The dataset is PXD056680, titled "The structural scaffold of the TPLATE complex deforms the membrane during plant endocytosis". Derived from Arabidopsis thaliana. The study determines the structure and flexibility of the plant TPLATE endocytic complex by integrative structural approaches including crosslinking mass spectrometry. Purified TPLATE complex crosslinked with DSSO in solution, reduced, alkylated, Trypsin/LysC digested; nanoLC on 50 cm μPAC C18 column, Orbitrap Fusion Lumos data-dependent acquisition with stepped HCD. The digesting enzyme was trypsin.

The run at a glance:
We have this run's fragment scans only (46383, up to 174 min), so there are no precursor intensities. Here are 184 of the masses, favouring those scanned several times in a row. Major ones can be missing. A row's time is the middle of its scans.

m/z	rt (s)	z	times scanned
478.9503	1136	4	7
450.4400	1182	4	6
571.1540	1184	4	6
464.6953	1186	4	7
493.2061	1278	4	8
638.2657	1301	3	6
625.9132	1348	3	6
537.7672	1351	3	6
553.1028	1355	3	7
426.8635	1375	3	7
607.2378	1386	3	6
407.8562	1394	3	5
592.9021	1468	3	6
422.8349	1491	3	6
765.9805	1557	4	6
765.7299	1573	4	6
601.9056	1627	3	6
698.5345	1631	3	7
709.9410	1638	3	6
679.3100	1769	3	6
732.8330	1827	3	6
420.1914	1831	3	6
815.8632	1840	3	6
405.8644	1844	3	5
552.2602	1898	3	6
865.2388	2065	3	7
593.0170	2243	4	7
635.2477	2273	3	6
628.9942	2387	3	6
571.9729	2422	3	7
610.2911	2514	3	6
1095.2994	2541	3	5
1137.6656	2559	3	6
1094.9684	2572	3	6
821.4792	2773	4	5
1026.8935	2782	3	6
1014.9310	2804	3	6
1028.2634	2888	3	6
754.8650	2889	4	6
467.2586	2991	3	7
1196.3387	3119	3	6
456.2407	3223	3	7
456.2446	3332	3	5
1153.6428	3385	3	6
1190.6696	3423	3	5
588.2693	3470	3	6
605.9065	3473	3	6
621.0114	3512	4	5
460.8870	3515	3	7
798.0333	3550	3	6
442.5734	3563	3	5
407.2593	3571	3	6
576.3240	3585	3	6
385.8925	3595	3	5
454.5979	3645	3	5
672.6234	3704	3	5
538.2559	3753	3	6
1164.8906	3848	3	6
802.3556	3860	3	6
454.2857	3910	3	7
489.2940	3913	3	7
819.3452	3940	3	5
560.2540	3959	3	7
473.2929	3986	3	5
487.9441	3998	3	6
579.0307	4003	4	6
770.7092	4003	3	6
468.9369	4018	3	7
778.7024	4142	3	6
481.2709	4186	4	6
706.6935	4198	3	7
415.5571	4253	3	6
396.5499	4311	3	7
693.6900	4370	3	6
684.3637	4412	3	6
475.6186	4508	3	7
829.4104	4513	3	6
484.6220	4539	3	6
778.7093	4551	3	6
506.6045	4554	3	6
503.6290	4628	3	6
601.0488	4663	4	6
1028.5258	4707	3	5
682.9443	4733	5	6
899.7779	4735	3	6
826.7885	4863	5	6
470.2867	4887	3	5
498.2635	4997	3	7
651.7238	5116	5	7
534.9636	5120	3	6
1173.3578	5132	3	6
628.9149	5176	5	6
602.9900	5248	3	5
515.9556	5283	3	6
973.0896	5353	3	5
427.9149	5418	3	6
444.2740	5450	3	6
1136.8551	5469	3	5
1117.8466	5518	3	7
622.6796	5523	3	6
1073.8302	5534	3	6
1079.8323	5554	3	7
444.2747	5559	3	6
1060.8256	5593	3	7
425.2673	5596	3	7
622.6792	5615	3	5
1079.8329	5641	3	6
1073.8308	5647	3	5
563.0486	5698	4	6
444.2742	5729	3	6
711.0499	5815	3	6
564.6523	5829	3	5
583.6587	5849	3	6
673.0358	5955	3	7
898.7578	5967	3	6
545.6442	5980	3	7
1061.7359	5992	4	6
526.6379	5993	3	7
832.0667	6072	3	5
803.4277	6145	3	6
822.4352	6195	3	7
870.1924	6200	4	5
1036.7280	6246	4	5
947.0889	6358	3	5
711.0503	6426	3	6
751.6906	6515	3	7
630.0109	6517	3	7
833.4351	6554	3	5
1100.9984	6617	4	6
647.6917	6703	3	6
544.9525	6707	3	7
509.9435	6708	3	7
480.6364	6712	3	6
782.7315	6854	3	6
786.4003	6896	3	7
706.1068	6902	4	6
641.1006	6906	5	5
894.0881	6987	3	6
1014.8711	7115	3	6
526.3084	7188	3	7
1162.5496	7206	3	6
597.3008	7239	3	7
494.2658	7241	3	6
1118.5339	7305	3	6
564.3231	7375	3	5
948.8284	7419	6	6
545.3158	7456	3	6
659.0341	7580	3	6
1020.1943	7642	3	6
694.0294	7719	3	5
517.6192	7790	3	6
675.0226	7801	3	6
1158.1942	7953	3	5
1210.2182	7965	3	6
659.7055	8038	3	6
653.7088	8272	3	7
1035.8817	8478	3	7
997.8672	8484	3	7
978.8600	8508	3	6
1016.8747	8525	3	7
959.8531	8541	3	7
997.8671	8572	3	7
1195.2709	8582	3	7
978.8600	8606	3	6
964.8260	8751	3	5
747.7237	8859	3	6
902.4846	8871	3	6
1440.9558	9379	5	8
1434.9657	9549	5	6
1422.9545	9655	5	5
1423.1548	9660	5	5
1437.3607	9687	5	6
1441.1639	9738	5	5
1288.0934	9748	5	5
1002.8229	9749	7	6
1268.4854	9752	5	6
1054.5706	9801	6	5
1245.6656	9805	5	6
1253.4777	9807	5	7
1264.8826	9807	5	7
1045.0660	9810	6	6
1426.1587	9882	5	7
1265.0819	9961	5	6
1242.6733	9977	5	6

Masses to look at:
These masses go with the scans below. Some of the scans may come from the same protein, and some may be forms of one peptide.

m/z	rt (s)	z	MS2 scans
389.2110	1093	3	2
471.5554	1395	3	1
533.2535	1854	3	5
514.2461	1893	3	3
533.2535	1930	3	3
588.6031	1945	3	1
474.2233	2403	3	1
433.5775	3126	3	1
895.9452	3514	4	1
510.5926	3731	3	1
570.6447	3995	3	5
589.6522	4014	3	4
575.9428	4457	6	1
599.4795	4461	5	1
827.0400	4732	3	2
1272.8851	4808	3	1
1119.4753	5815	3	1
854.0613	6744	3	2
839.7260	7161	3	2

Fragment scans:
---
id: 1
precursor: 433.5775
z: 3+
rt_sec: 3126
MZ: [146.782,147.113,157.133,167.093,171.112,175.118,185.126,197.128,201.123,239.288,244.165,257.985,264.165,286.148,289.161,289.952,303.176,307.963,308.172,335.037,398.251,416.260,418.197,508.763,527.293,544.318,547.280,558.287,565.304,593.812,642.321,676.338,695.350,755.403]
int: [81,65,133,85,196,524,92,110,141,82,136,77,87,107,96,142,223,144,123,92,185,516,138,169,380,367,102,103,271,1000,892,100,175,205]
Assigned peaks:
y1	175.118
y2	303.176
y3	416.260
y4	544.318
b3	398.251
b4	527.293
b5	642.321
b6	755.403
y2-NH3	286.148
Hits:
1) RQLEDLQIQR: secure, 99%

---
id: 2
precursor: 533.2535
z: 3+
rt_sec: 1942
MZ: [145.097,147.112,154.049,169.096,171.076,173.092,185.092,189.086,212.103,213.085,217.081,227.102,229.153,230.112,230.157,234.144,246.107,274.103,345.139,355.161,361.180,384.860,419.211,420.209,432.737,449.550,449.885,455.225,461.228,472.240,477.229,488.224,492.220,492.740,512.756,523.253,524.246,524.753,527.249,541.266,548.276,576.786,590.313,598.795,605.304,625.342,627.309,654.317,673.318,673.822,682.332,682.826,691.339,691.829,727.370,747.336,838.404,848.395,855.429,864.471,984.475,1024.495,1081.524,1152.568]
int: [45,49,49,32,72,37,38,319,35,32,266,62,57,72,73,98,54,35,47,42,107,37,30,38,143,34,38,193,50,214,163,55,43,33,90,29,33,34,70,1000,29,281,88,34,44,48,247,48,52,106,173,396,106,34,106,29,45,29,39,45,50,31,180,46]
Assigned peaks:
y1	147.112
y2	234.144
y3	420.209
y4	477.229
y5	590.313
y6	727.370
y7	855.429
y8	984.475
y8++	492.740
y9	1081.524
y9++	541.266
y10	1152.568
y10++	576.786
y11++	627.309
y12++	691.339
y12+++	461.228
b2	217.081
b3	345.139
y4-H2O++	230.112
y7-NH3	838.404
y7-H2O++	419.211
y12-H2O++	682.332
y12-NH3++	682.826
a2	189.086
prec-H2O+++	527.249
int TA-CO	145.097
int AP	169.096
int TA	173.092
int PE	227.102
int E(+57.02)S-CO	246.107
int E(+57.02)S	274.103
int PEQ	355.161
int PEQH	492.220
int PEQHI	605.304
Hits:
1) SEQTAPEQHIGE(+57.02)SK: probable, 90%

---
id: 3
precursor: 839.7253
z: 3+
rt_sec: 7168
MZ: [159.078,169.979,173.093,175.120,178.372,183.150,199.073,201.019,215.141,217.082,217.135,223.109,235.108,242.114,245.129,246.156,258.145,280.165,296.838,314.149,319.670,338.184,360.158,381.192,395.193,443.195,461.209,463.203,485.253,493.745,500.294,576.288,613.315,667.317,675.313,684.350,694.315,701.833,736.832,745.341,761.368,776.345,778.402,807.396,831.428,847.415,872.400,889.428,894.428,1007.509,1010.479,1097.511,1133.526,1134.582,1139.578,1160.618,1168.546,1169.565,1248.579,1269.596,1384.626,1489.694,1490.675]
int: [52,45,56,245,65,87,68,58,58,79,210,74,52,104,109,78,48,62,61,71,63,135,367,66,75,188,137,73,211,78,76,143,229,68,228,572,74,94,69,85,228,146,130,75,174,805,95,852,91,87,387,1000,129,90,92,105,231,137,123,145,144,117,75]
Assigned peaks:
y1	175.120
y2	338.184
y3	485.253
y4	613.315
y5	684.350
y6	847.415
y7	1010.479
y8	1097.511
y9	1168.546
y10	1269.596
y11	1384.626
b5	576.288
b7	761.368
b8	889.428
b11	1248.579
y5-NH3	667.317
b3-H2O	280.165
b8-NH3	872.400
b14-H2O	1489.694
b14-NH3	1490.675
a2	183.150
int AS	159.078
int TA	173.093
int DT-H2O	199.073
int DT	217.082
int PF-CO	217.135
int SF	235.108
int PF	245.129
int GQQ	314.149
int PFD	360.158
int PFDT	461.209
int PSFM	463.203
Hits:
1) LPSFMGQQPFDTASYYAQFYR: secure, 99%

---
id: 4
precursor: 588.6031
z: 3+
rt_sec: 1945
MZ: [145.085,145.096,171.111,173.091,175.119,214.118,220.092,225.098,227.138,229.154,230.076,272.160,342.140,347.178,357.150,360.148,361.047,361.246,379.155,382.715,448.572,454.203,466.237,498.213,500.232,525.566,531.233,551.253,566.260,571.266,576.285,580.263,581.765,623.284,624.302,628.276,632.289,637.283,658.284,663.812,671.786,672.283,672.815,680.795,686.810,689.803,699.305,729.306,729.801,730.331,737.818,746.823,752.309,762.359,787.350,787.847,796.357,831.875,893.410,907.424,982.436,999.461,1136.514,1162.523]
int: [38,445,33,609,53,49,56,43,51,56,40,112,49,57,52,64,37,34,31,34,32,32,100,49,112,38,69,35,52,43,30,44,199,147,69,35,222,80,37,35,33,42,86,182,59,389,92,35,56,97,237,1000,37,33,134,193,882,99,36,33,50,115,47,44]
Assigned peaks:
y2	220.092
y3	357.150
y7	699.305
y10	999.461
y10++	500.232
y11	1162.523
y11++	581.765
y12++	632.289
y13++	689.803
y14++	746.823
y15++	796.357
y16++	831.875
b2	173.091
b3	272.160
y10-NH3	982.436
y12-H2O++	623.284
y13-H2O++	680.795
y14-H2O++	737.818
y15-H2O++	787.350
y15-NH3++	787.847
a2	145.096
int AV	171.111
int VN	214.118
int SH	225.098
int ND	230.076
Hits:
1) TAVNDTYGSRPASSHSN: secure, 99%

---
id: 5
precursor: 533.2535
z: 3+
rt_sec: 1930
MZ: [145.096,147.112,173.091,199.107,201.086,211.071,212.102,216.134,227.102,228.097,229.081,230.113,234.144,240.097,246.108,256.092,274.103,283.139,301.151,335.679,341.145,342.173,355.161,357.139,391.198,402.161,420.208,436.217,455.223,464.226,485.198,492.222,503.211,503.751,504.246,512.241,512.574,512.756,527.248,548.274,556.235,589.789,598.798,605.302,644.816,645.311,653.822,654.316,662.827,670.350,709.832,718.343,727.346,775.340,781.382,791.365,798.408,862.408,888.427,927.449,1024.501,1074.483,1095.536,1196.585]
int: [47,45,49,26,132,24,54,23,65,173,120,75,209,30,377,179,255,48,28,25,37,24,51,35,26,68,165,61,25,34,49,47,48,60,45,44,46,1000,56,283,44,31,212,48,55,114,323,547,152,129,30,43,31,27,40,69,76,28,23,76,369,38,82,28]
Assigned peaks:
y1	147.112
y2	234.144
y4	420.208
y6	670.350
y6++	335.679
y7	798.408
y8	927.449
y8++	464.226
y9	1024.501
y9++	512.756
y10	1095.536
y10++	548.274
y11	1196.585
y11++	598.798
y12++	662.827
y13++	727.346
b2	274.103
b3	402.161
b4	503.211
y2-H2O	216.134
y3-H2O++	173.091
y7-NH3	781.382
y7-NH3++	391.198
y8-H2O++	455.223
y9-H2O++	503.751
y9-NH3++	504.246
y11-H2O++	589.789
y12-H2O++	653.822
y12-NH3++	654.316
y13-H2O++	718.343
b2-H2O	256.092
b4-H2O	485.198
b5-H2O	556.235
a2	246.108
prec-H2O+++	527.248
int PE-CO	199.107
int QT-H2O	212.102
int PE	227.102
int QT	230.113
int QTA-H2O	283.139
int QTA	301.151
int PEQ	355.161
int PEQH	492.222
int PEQHI	605.302
Hits:
1) (+57.02)-SEQTAPEQHIGESK: probable, 85%

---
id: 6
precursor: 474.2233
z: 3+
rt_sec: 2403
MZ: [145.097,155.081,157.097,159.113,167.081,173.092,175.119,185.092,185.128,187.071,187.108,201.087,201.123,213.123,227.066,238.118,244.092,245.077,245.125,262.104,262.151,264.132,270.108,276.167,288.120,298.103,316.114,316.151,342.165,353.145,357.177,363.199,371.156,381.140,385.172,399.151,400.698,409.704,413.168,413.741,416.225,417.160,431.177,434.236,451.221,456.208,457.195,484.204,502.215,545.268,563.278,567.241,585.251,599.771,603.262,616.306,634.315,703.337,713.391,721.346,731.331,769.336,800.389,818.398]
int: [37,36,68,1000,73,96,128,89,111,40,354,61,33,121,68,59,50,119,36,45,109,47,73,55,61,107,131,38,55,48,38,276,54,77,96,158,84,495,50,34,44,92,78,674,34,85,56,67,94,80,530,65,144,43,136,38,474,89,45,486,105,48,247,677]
Assigned peaks:
y1	175.119
y2	262.151
y3	363.199
y4	434.236
y5	563.278
y6	634.315
y7	721.346
y8	818.398
y8++	409.704
b2	187.108
b3	316.151
b4	431.177
b5	502.215
b6	603.262
y2-NH3	245.125
y4-H2O	416.225
y5-H2O	545.268
y6-H2O	616.306
y7-H2O	703.337
y8-H2O	800.389
y8-H2O++	400.698
y9-H2O++	451.221
b4-H2O	413.168
b5-H2O	484.204
b6-H2O	585.251
b8-H2O	769.336
a2	159.113
int AT-CO	145.097
int AT-H2O	155.081
int PS-CO	157.097
int PS-H2O	167.081
int AT	173.092
int PS	185.092
int DA	187.071
int AE	201.087
int ED-H2O	227.066
int ED	245.077
int DAT-H2O	270.108
int DAT	288.120
int EDA-H2O	298.103
int EDA	316.114
int ATPS	357.177
int DATP	385.172
int EDAT	417.160
int PSAEA	456.208
Hits:
1) SVEDATPSAEATSR: secure, 99%

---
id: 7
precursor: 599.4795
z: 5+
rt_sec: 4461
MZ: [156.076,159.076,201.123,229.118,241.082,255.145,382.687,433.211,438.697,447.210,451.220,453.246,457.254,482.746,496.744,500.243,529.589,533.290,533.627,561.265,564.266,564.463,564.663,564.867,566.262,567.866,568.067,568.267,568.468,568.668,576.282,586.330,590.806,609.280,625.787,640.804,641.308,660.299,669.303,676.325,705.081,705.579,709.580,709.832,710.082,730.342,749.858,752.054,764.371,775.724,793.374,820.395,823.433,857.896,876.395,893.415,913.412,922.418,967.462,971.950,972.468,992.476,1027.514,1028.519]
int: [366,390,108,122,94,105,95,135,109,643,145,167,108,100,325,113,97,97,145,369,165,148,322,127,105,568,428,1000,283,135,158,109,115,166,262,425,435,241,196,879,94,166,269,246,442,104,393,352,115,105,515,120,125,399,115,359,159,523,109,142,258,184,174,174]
Assigned peaks:
y1	156.076
y2	255.145
y4	453.246
y9++	576.282
y10++	640.804
y11++	676.325
y11+++	451.220
y12++	749.858
y12+++	500.243
y13++	793.374
y14++	857.896
y15++	922.418
y16++	971.950
y23+++	913.412
y24^5	567.866
b2	159.076
y24^5 13C	568.067
y24^5 13C2	568.267
y24^5 13C3	568.468
y10++ 13C	641.308
Hits:
1) SAPLSHNSQEVEESFAEEEFRHPTVH: secure, 99%

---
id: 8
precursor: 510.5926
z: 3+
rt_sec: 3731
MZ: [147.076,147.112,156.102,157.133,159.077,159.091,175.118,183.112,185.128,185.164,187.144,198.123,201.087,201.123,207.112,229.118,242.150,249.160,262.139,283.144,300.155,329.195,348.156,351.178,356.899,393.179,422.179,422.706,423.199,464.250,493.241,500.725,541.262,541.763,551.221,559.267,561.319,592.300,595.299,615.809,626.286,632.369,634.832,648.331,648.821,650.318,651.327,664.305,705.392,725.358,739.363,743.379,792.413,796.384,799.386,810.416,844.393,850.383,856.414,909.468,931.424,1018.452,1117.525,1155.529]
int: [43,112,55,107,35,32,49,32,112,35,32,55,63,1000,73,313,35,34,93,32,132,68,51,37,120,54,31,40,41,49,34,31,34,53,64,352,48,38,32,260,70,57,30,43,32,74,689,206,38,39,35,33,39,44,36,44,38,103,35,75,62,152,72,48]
Assigned peaks:
y1	147.112
y2	262.139
y3	393.179
y6	650.318
y7	844.393
y8	931.424
y9	1018.452
y10	1117.525
y10++	559.267
y11++	615.809
y12++	651.327
b2	229.118
b3	300.155
y9-H2O++	500.725
a2	201.123
int IA-CO	157.133
int SA	159.077
int IA	185.128
Hits:
1) DIALVSSH(+57.02)SAVMDK: favoured, 75%

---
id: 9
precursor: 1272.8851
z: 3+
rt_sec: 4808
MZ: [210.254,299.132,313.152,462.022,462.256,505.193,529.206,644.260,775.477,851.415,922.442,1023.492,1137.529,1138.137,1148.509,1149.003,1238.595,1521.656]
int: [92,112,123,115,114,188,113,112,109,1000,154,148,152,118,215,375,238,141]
Assigned peaks:
y4	462.256
y7	851.415
y8	922.442
y9	1023.492
y10	1137.529
y11	1238.595
y22++	1148.509
b6	644.260
b14	1521.656
int PSQ	313.152
int PEYD	505.193
int PDNMA	529.206
y22++ 13C	1149.003
Hits:
1) EEDGNVYSESPSQVPDNMAGEGNTATNTAPEYDVTK: uncertain, 60%

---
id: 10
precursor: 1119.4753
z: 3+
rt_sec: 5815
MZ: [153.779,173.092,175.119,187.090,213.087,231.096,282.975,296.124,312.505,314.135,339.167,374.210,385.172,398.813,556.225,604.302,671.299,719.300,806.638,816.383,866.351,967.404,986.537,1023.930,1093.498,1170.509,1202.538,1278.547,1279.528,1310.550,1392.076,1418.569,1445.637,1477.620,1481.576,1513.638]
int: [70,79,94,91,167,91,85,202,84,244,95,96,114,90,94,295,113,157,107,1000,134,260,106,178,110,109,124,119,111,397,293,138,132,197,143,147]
Assigned peaks:
y1	175.119
y3	374.210
y5	604.302
y7	816.383
y12	1481.576
y14++	866.351
y16++	967.404
y17++	1023.930
y20++	1202.538
y23++	1392.076
y25++	1477.620
b2	231.096
b12	1310.550
y20-CH4SO++	1170.509
b2-H2O	213.087
b3-H2O	314.135
b4-H2O	385.172
b6-H2O	556.225
b7-H2O	719.300
int TA	173.092
Hits:
1) ETTAGNYSEDEIIAMLHEC(+57.02)NM(+15.99)DPDETAQR: probable, 90%

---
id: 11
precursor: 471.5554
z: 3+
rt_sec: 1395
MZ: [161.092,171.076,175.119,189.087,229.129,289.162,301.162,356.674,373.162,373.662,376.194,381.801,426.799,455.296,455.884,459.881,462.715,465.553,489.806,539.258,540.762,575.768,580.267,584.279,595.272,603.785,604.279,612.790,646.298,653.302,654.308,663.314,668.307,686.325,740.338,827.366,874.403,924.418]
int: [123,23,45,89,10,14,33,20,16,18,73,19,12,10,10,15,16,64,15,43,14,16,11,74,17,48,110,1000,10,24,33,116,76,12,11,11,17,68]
Assigned peaks:
y1	175.119
y2	289.162
y3	376.194
y4	539.258
y5	653.302
y6	740.338
y7	827.366
y8	924.418
y8++	462.715
y9++	540.762
y10++	584.279
y11++	612.790
y12++	663.314
b2	189.087
b9	874.403
y10-NH3++	575.768
y11-H2O++	603.785
y11-NH3++	604.279
y12-H2O++	654.308
b2-H2O	171.076
a2	161.092
prec-H2O+++	465.553
int GSR	301.162
Hits:
1) STGSRPSSNYSNR: secure, 99%

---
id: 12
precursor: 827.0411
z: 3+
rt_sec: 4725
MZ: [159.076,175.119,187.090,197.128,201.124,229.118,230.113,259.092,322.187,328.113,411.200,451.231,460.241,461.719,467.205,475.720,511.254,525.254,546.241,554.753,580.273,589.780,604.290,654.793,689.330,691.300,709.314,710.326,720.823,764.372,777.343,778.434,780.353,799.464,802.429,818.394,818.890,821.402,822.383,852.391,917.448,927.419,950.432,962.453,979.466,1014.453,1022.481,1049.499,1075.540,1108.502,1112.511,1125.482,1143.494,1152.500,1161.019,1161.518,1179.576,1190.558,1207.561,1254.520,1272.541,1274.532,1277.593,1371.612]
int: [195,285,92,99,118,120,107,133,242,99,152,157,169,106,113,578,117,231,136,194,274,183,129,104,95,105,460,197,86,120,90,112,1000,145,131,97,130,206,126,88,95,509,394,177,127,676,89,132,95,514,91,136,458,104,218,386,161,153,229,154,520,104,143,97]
Assigned peaks:
y1	175.119
y2	322.187
y3	451.231
y4	580.273
y5	709.314
y6	780.353
y7	927.419
y8	1014.453
y9	1143.494
y10	1272.541
y11	1371.612
y19++	1161.019
b2	159.076
b7	764.372
b9	979.466
b10	1108.502
b10++	554.753
b11	1207.561
b11++	604.290
b17++	950.432
y5-H2O	691.300
y9-H2O	1125.482
y10-H2O	1254.520
y19-NH3++	1152.500
b10-NH3++	546.241
b11-NH3	1190.558
a11	1179.576
int LS	201.124
int EV	229.118
int EE	259.092
y19++ 13C	1161.518
Hits:
1) SAPLSH(+57.02)NSQEVEESFAEEEFR: favoured, 70%

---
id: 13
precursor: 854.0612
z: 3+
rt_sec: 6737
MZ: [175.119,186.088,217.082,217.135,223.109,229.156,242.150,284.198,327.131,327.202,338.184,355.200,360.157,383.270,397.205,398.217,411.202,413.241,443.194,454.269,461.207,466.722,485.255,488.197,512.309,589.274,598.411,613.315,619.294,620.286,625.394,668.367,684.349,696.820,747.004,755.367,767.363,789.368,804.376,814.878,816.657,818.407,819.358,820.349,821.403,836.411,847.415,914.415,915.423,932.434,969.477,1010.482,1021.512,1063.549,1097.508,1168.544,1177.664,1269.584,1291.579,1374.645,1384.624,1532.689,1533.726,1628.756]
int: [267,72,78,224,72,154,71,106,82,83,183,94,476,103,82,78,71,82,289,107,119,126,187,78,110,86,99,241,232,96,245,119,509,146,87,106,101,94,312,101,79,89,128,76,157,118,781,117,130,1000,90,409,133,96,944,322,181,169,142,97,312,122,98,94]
Assigned peaks:
y1	175.119
y2	338.184
y3	485.255
y4	613.315
y5	684.349
y6	847.415
y7	1010.482
y8	1097.508
y9	1168.544
y10	1269.584
y11	1384.624
y13	1628.756
y13++	814.878
b5	619.294
b7	804.376
b8	932.434
b11	1291.579
b8-H2O	914.415
b14-H2O	1532.689
int GQ	186.088
int DT	217.082
int PFD	360.157
int GQQP	411.202
int PFDT	461.207
b8-H2O 13C	915.423
Hits:
1) (+43.01)-LPSFMGQQPFDTASYYAQFYR: uncertain, 45%

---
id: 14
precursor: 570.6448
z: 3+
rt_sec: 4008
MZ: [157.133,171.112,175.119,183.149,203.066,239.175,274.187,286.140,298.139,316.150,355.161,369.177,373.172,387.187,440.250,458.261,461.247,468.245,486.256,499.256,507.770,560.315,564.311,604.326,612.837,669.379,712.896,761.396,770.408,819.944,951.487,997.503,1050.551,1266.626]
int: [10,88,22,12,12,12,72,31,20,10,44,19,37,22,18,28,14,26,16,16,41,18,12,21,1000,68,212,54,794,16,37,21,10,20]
Assigned peaks:
y1	175.119
y2	274.187
y9++	507.770
y10++	564.311
y11++	612.837
y12++	669.379
y13++	712.896
y14++	770.408
y15++	819.944
b2	171.112
b3	286.140
b4	373.172
b5	486.256
y9-NH3	997.503
y9-NH3++	499.256
y11-NH3++	604.326
b4-H2O	355.161
b5-H2O	468.245
a5	458.261
int DS	203.066
int DSL-H2O	298.139
int DSL	316.150
Hits:
1) AVDSLPLPRPSSSEVR: secure, 99%

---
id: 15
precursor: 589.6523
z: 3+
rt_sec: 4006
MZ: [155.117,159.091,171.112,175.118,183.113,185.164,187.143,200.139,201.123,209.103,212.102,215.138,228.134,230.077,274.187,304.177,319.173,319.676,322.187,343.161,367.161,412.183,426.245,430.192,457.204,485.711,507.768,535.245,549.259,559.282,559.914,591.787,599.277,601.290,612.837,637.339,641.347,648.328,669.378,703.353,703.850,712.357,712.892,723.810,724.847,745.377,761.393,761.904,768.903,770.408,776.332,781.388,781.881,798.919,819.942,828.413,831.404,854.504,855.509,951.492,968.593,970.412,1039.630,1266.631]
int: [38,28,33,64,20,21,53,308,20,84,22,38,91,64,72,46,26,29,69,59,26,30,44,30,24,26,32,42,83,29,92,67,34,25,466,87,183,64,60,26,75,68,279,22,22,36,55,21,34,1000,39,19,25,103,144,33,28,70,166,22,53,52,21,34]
Relative to scan 14, this peptide measures about 57.02 Da heavier. Recurring here: that scan's y1, y2, y9++, y11++, y12++, y13++, y14++ and y15++. Moved by the same mass: scan 14's b2 to 228.134, b3 to 343.161, b4 to 430.192.
Assigned peaks:
y1	175.118
y2	274.187
y9++	507.768
y11++	612.837
y12++	669.378
y13++	712.892
y14++	770.408
y15++	819.942
b2	228.134
b3	343.161
b4	430.192
y5-H2O	559.282
b4-H2O	412.183
a2	200.139
int SL-H2O	183.113
int SL	201.123
Hits:
1) (+57.02)-AVDSLPLPRPSSSEVR: favoured, 80%

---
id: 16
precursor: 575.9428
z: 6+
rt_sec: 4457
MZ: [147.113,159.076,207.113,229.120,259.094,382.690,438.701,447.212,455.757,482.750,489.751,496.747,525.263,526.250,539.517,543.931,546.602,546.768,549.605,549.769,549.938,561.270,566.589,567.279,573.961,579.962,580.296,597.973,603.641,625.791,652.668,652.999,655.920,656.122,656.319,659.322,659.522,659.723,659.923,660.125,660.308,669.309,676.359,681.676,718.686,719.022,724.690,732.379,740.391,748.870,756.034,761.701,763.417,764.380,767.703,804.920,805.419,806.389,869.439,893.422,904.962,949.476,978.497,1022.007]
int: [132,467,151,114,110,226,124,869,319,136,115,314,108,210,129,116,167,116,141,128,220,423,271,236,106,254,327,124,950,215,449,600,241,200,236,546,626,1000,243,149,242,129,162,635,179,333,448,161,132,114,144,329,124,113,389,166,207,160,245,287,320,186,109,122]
Against scan 7, the neutral mass is about 457.25 Da heavier. Shared peaks include scan 7's b2. Shifted by that mass, divided by the ion's charge: scan 7's y9++ to 804.920 (y13++ here), y10++ to 869.439 (y14++ here), y11++ to 904.962 (y15++ here), y11+++ to 603.641 (y15+++ here), y12++ to 978.497 (y16++ here).
Assigned peaks:
y1	147.113
y8++	455.757
y12++	740.391
y13++	804.920
y14++	869.439
y14+++	579.962
y15++	904.962
y15+++	603.641
y16++	978.497
y16+++	652.668
y17++	1022.007
y17+++	681.676
y18+++	724.690
y19+++	767.703
y28^6	549.605
b2	159.076
b10++	526.250
b11-NH3++	567.279
y28^6 13C	549.769
y28^6 13C2	549.938
y14+++ 13C	580.296
y16+++ 13C	652.999
y13++ 13C	805.419
Hits:
1) SAPLSHNSQEVEESFAEEEFRHPTVHSIEK: probable, 90%

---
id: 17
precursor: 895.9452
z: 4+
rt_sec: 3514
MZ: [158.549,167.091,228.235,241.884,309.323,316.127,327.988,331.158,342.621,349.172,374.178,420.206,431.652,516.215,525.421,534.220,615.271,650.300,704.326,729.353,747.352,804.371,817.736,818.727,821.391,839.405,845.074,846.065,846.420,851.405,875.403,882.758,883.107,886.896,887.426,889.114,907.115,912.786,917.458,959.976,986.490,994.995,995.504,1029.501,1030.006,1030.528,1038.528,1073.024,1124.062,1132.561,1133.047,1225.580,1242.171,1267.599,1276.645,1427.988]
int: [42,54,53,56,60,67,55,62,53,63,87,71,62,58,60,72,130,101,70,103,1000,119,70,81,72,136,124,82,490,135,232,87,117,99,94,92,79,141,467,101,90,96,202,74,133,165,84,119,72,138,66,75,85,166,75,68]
Assigned peaks:
y3	349.172
y4	420.206
y6	650.300
y7	747.352
y7++	374.178
y8	846.420
y9	917.458
y10	1030.528
b2	316.127
b18++	994.995
b19++	1038.528
b21++	1132.561
b23++	1225.580
y3-H2O	331.158
y7-H2O	729.353
b18-NH3++	986.490
b19-H2O++	1029.501
b19-NH3++	1030.006
b20-H2O++	1073.024
b21-NH3++	1124.062
b24-NH3++	1267.599
b18++ 13C	995.504
Hits:
1) EWKPKPVVNH(+57.02)NTTQGSGASSTGETLAVPTEASDK: outside chance, 25%

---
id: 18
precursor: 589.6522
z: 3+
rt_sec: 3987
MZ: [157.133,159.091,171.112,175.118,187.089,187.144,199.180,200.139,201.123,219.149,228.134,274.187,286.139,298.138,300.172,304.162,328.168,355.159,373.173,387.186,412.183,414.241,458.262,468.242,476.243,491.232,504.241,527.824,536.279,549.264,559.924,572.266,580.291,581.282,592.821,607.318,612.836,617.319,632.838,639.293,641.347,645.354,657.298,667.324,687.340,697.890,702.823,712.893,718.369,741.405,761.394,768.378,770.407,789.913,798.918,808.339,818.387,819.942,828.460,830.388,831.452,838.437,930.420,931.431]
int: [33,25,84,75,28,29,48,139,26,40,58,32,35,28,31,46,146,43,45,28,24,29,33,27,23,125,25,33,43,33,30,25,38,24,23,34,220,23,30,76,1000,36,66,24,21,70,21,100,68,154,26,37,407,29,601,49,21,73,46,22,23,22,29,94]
Compared with scan 14, this peptide measures about 57.02 Da heavier. Recurring here: that scan's b2, b3, b4, y1 and y2. Moved by the same mass, divided by the ion's charge: that scan's y9++ to 536.279, y10++ to 592.821, y11++ to 641.347, y12++ to 697.890, y13++ to 741.405.
Assigned peaks:
y1	175.118
y2	274.187
y9++	536.279
y10++	592.821
y11++	641.347
y12++	697.890
y13++	741.405
y14++	798.918
b2	171.112
b3	286.139
b4	373.173
y11-NH3++	632.838
y14-H2O++	789.913
b4-H2O	355.159
b5-H2O	468.242
int SL	201.123
Hits:
1) AVDSLPLPRPSSSE(+57.02)VR: favoured, 70%

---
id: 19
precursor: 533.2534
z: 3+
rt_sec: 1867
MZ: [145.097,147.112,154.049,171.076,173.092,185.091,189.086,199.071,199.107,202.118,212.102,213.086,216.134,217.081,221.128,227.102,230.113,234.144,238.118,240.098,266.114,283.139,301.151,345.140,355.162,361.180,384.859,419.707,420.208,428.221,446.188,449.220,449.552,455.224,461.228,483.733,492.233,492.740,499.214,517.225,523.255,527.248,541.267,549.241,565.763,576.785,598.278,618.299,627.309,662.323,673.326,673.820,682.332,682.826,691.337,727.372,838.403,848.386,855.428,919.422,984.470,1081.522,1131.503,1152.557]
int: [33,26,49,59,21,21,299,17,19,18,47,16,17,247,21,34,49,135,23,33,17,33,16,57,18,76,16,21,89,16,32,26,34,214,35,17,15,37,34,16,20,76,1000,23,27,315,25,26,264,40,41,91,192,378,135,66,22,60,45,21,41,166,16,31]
The same precursor as scan 2. A modification may sit on another residue here, which would move the fragments between the two sites. Shared peaks include scan 2's y8++, y9, y9++, y10, y10++, y11++, y12++ and y12+++.
Assigned peaks:
y1	147.112
y2	234.144
y4	420.208
y6	727.372
y7	855.428
y7++	428.221
y8	984.470
y8++	492.740
y9	1081.522
y9++	541.267
y10	1152.557
y10++	576.785
y11++	627.309
y12++	691.337
y12+++	461.228
b2	217.081
b3	345.140
b4	446.188
b5	517.225
y2-H2O	216.134
y3-H2O++	173.092
y7-NH3	838.403
y7-NH3++	419.707
y8-H2O++	483.733
y11-H2O++	618.299
y12-H2O++	682.332
y12-NH3++	682.826
b2-H2O	199.071
b5-H2O	499.214
a2	189.086
prec-H2O+++	527.248
int PE-CO	199.107
int QT-CO	202.118
int QT-H2O	212.102
int PE	227.102
int QT	230.113
int QTA-H2O	283.139
int QTA	301.151
int PEQ	355.162
int PEQH(+57.02)	549.241
int PEQH(+57.02)I	662.323
Hits:
1) SEQTAPEQH(+57.02)IGESK: favoured, 70%
2) SEQTAPEQHIGE(+57.02)SK: outside chance, 5%

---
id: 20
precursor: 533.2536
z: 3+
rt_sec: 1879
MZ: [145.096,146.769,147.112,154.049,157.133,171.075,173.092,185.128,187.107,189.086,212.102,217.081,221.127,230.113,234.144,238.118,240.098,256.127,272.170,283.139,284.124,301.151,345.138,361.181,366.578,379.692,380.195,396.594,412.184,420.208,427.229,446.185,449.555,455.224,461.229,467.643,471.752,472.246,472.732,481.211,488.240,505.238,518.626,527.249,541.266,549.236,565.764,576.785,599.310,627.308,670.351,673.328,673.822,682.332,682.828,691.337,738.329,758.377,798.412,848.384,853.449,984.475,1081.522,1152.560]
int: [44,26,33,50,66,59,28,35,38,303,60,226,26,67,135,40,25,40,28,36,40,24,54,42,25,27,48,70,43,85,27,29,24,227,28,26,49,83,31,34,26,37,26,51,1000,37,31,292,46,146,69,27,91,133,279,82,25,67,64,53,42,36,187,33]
The same precursor as scan 2. A modification may sit on another residue here, which would move the fragments between the two sites. The peaks in common include scan 2's y8, y9, y9++, y10, y10++, y11++, y12++ and y12+++.
Assigned peaks:
y1	147.112
y2	234.144
y4	420.208
y6	670.351
y7	798.412
y8	984.475
y9	1081.522
y9++	541.266
y10	1152.560
y10++	576.785
y11++	627.308
y12++	691.337
y12+++	461.229
b2	217.081
b3	345.138
b4	446.185
y3-H2O++	173.092
y12-H2O++	682.332
y12-NH3++	682.828
a2	189.086
prec-H2O+++	527.249
int QT-H2O	212.102
int QT	230.113
int PE(+57.02)-CO	256.127
int QTA-H2O	283.139
int PE(+57.02)	284.124
int QTA	301.151
int PE(+57.02)Q	412.184
int PE(+57.02)QH	549.236
Hits:
1) SEQTAPE(+57.02)QHIGESK: probable, 90%

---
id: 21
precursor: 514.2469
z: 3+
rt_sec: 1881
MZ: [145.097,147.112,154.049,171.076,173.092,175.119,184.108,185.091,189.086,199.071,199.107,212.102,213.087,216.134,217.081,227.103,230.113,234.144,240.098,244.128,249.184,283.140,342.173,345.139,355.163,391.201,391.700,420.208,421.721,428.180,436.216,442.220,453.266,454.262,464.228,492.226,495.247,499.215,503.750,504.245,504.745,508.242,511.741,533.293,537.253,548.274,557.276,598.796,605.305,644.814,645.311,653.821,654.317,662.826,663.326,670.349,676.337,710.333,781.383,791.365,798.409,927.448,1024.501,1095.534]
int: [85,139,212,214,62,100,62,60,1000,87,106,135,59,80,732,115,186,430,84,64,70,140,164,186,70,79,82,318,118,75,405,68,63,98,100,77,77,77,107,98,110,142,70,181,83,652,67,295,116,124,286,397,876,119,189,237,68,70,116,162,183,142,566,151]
Compared with scan 2, this peptide measures about 57.02 Da lighter. Shared peaks include that scan's b2, b3, y1 and y2. Moved by the same mass: scan 2's y4 to 420.208, y5 to 533.293, y6 to 670.349, y7 to 798.409, y8 to 927.448.
Assigned peaks:
y1	147.112
y2	234.144
y4	420.208
y5	533.293
y6	670.349
y7	798.409
y8	927.448
y8++	464.228
y9	1024.501
y10	1095.534
y10++	548.274
y11++	598.796
y12++	662.826
y12+++	442.220
b2	217.081
b3	345.139
y2-H2O	216.134
y3-H2O++	173.092
y7-NH3	781.383
y9-H2O++	503.750
y9-NH3++	504.245
y12-H2O++	653.821
y12-NH3++	654.317
b2-H2O	199.071
b4-H2O	428.180
b5-H2O	499.215
a2	189.086
prec-H2O+++	508.242
int PE-CO	199.107
int QT-H2O	212.102
int PE	227.103
int QT	230.113
int PEQ	355.163
int PEQHI	605.305
y9-NH3++ 13C	504.745
y12++ 13C	663.326
Hits:
1) SEQTAPEQHIGESK: secure, 99%

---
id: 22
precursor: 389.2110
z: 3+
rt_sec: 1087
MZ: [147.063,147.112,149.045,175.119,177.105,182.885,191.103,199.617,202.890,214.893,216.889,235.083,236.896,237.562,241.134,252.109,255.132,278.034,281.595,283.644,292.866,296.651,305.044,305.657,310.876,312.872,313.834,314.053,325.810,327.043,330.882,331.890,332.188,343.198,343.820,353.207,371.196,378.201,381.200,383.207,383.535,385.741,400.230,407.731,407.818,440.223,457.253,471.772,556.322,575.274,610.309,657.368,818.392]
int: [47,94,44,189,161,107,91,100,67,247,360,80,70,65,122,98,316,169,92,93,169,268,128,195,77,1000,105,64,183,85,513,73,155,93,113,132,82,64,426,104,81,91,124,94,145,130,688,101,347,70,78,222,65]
Assigned peaks:
y1	175.119
y3	400.230
y4	457.253
y5	556.322
y6	657.368
b3	381.200
b3++	191.103
b4++	255.132
b5	610.309
b5++	305.657
y4-NH3	440.223
b5-H2O++	296.651
a3	353.207
prec-H2O+++	383.207
prec-NH3+++	383.535
Hits:
1) RSHQTVGPQR: secure, 99%

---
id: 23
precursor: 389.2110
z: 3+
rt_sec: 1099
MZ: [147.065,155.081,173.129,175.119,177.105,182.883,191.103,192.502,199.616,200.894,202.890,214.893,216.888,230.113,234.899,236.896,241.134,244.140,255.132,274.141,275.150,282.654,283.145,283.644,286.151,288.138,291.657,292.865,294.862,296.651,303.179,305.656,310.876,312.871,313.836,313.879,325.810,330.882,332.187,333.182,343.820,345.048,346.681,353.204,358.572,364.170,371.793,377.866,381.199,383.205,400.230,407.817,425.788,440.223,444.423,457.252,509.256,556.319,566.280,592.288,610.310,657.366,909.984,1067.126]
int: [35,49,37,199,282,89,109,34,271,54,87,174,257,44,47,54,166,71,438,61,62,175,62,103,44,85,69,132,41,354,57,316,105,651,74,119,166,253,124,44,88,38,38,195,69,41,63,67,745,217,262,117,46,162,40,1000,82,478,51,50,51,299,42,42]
The same precursor as scan 22 and at about the same time. The peaks in common include scan 22's b4++, b5, b5++, y1, y3, y4, y5 and y6.
Assigned peaks:
y1	175.119
y2	303.179
y3	400.230
y4	457.252
y5	556.319
y6	657.366
b2	244.140
b3	381.199
b3++	191.103
b4	509.256
b4++	255.132
b5	610.310
b5++	305.656
y2-NH3	286.151
y4-NH3	440.223
b3-NH3	364.170
b5-H2O++	296.651
b6-NH3++	346.681
a3	353.204
prec-H2O+++	383.205
int GP	155.081
int QT	230.113
Hits:
1) RSHQTVGPQR: secure, 99%

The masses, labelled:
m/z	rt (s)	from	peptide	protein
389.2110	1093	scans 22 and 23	RSHQTVGPQR	Flocculation protein (DUF1296) (Q0WUY5)
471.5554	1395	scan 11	STGSRPSSNYSNR	Flocculation protein (DUF1296) (Q0WUY5)
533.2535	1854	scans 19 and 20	SEQTAPE(+57.02)QHIGESK	Flocculation protein (DUF1296) (Q0WUY5)
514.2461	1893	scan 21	SEQTAPEQHIGESK	Flocculation protein (DUF1296) (Q0WUY5)
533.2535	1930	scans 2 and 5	SEQTAPEQHIGE(+57.02)SK	Flocculation protein (DUF1296) (Q0WUY5)
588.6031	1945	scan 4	TAVNDTYGSRPASSHSN	Flocculation protein (DUF1296) (Q0WUY5)
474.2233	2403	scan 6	SVEDATPSAEATSR	Flocculation protein (DUF1296) (Q0WUY5)
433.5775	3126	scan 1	RQLEDLQIQR	Flocculation protein (DUF1296) (Q0WUY5)
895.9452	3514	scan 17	EWKPKPVVNH(+57.02)NTTQGSGASSTGETLAVPTEASDK (only a guess)	Flocculation protein (DUF1296) (Q0WUY5), if the peptide is right
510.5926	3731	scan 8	DIALVSSH(+57.02)SAVMDK (uncertain)	Flocculation protein (DUF1296) (Q0WUY5), if the peptide is right
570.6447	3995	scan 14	AVDSLPLPRPSSSEVR	Flocculation protein (DUF1296) (Q0WUY5)
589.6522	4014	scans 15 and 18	(+57.02)-AVDSLPLPRPSSSEVR (uncertain)	Flocculation protein (DUF1296) (Q0WUY5), if the peptide is right
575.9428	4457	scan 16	SAPLSHNSQEVEESFAEEEFRHPTVHSIEK	Flocculation protein (DUF1296) (Q0WUY5)
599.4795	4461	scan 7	SAPLSHNSQEVEESFAEEEFRHPTVH	Flocculation protein (DUF1296) (Q0WUY5)
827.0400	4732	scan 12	SAPLSH(+57.02)NSQEVEESFAEEEFR (uncertain)	Flocculation protein (DUF1296) (Q0WUY5), if the peptide is right
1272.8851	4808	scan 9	EEDGNVYSESPSQVPDNMAGEGNTATNTAPEYDVTK (uncertain)	Flocculation protein (DUF1296) (Q0WUY5), if the peptide is right
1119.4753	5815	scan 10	ETTAGNYSEDEIIAMLHEC(+57.02)NM(+15.99)DPDETAQR	Flocculation protein (DUF1296) (Q0WUY5)
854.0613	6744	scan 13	(+43.01)-LPSFMGQQPFDTASYYAQFYR (only a guess)	Flocculation protein (DUF1296) (Q0WUY5), if the peptide is right
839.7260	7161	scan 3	LPSFMGQQPFDTASYYAQFYR	Flocculation protein (DUF1296) (Q0WUY5)

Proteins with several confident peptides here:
- Scans 1, 2, 3, 4, 5, 6, 7, 10, 11, 14, 16, 20, 21, 22 and 23: 11 peptides of Flocculation protein (DUF1296) (At3g07660, Q0WUY5). These scans cover residues 23-51, 215-230, 238-251, 262-300, 341-354, 357-366, 410-439 and 524-544 of its 841 residues. Scans 8, 9, 12, 13, 15, 17, 18 and 19 may belong here too.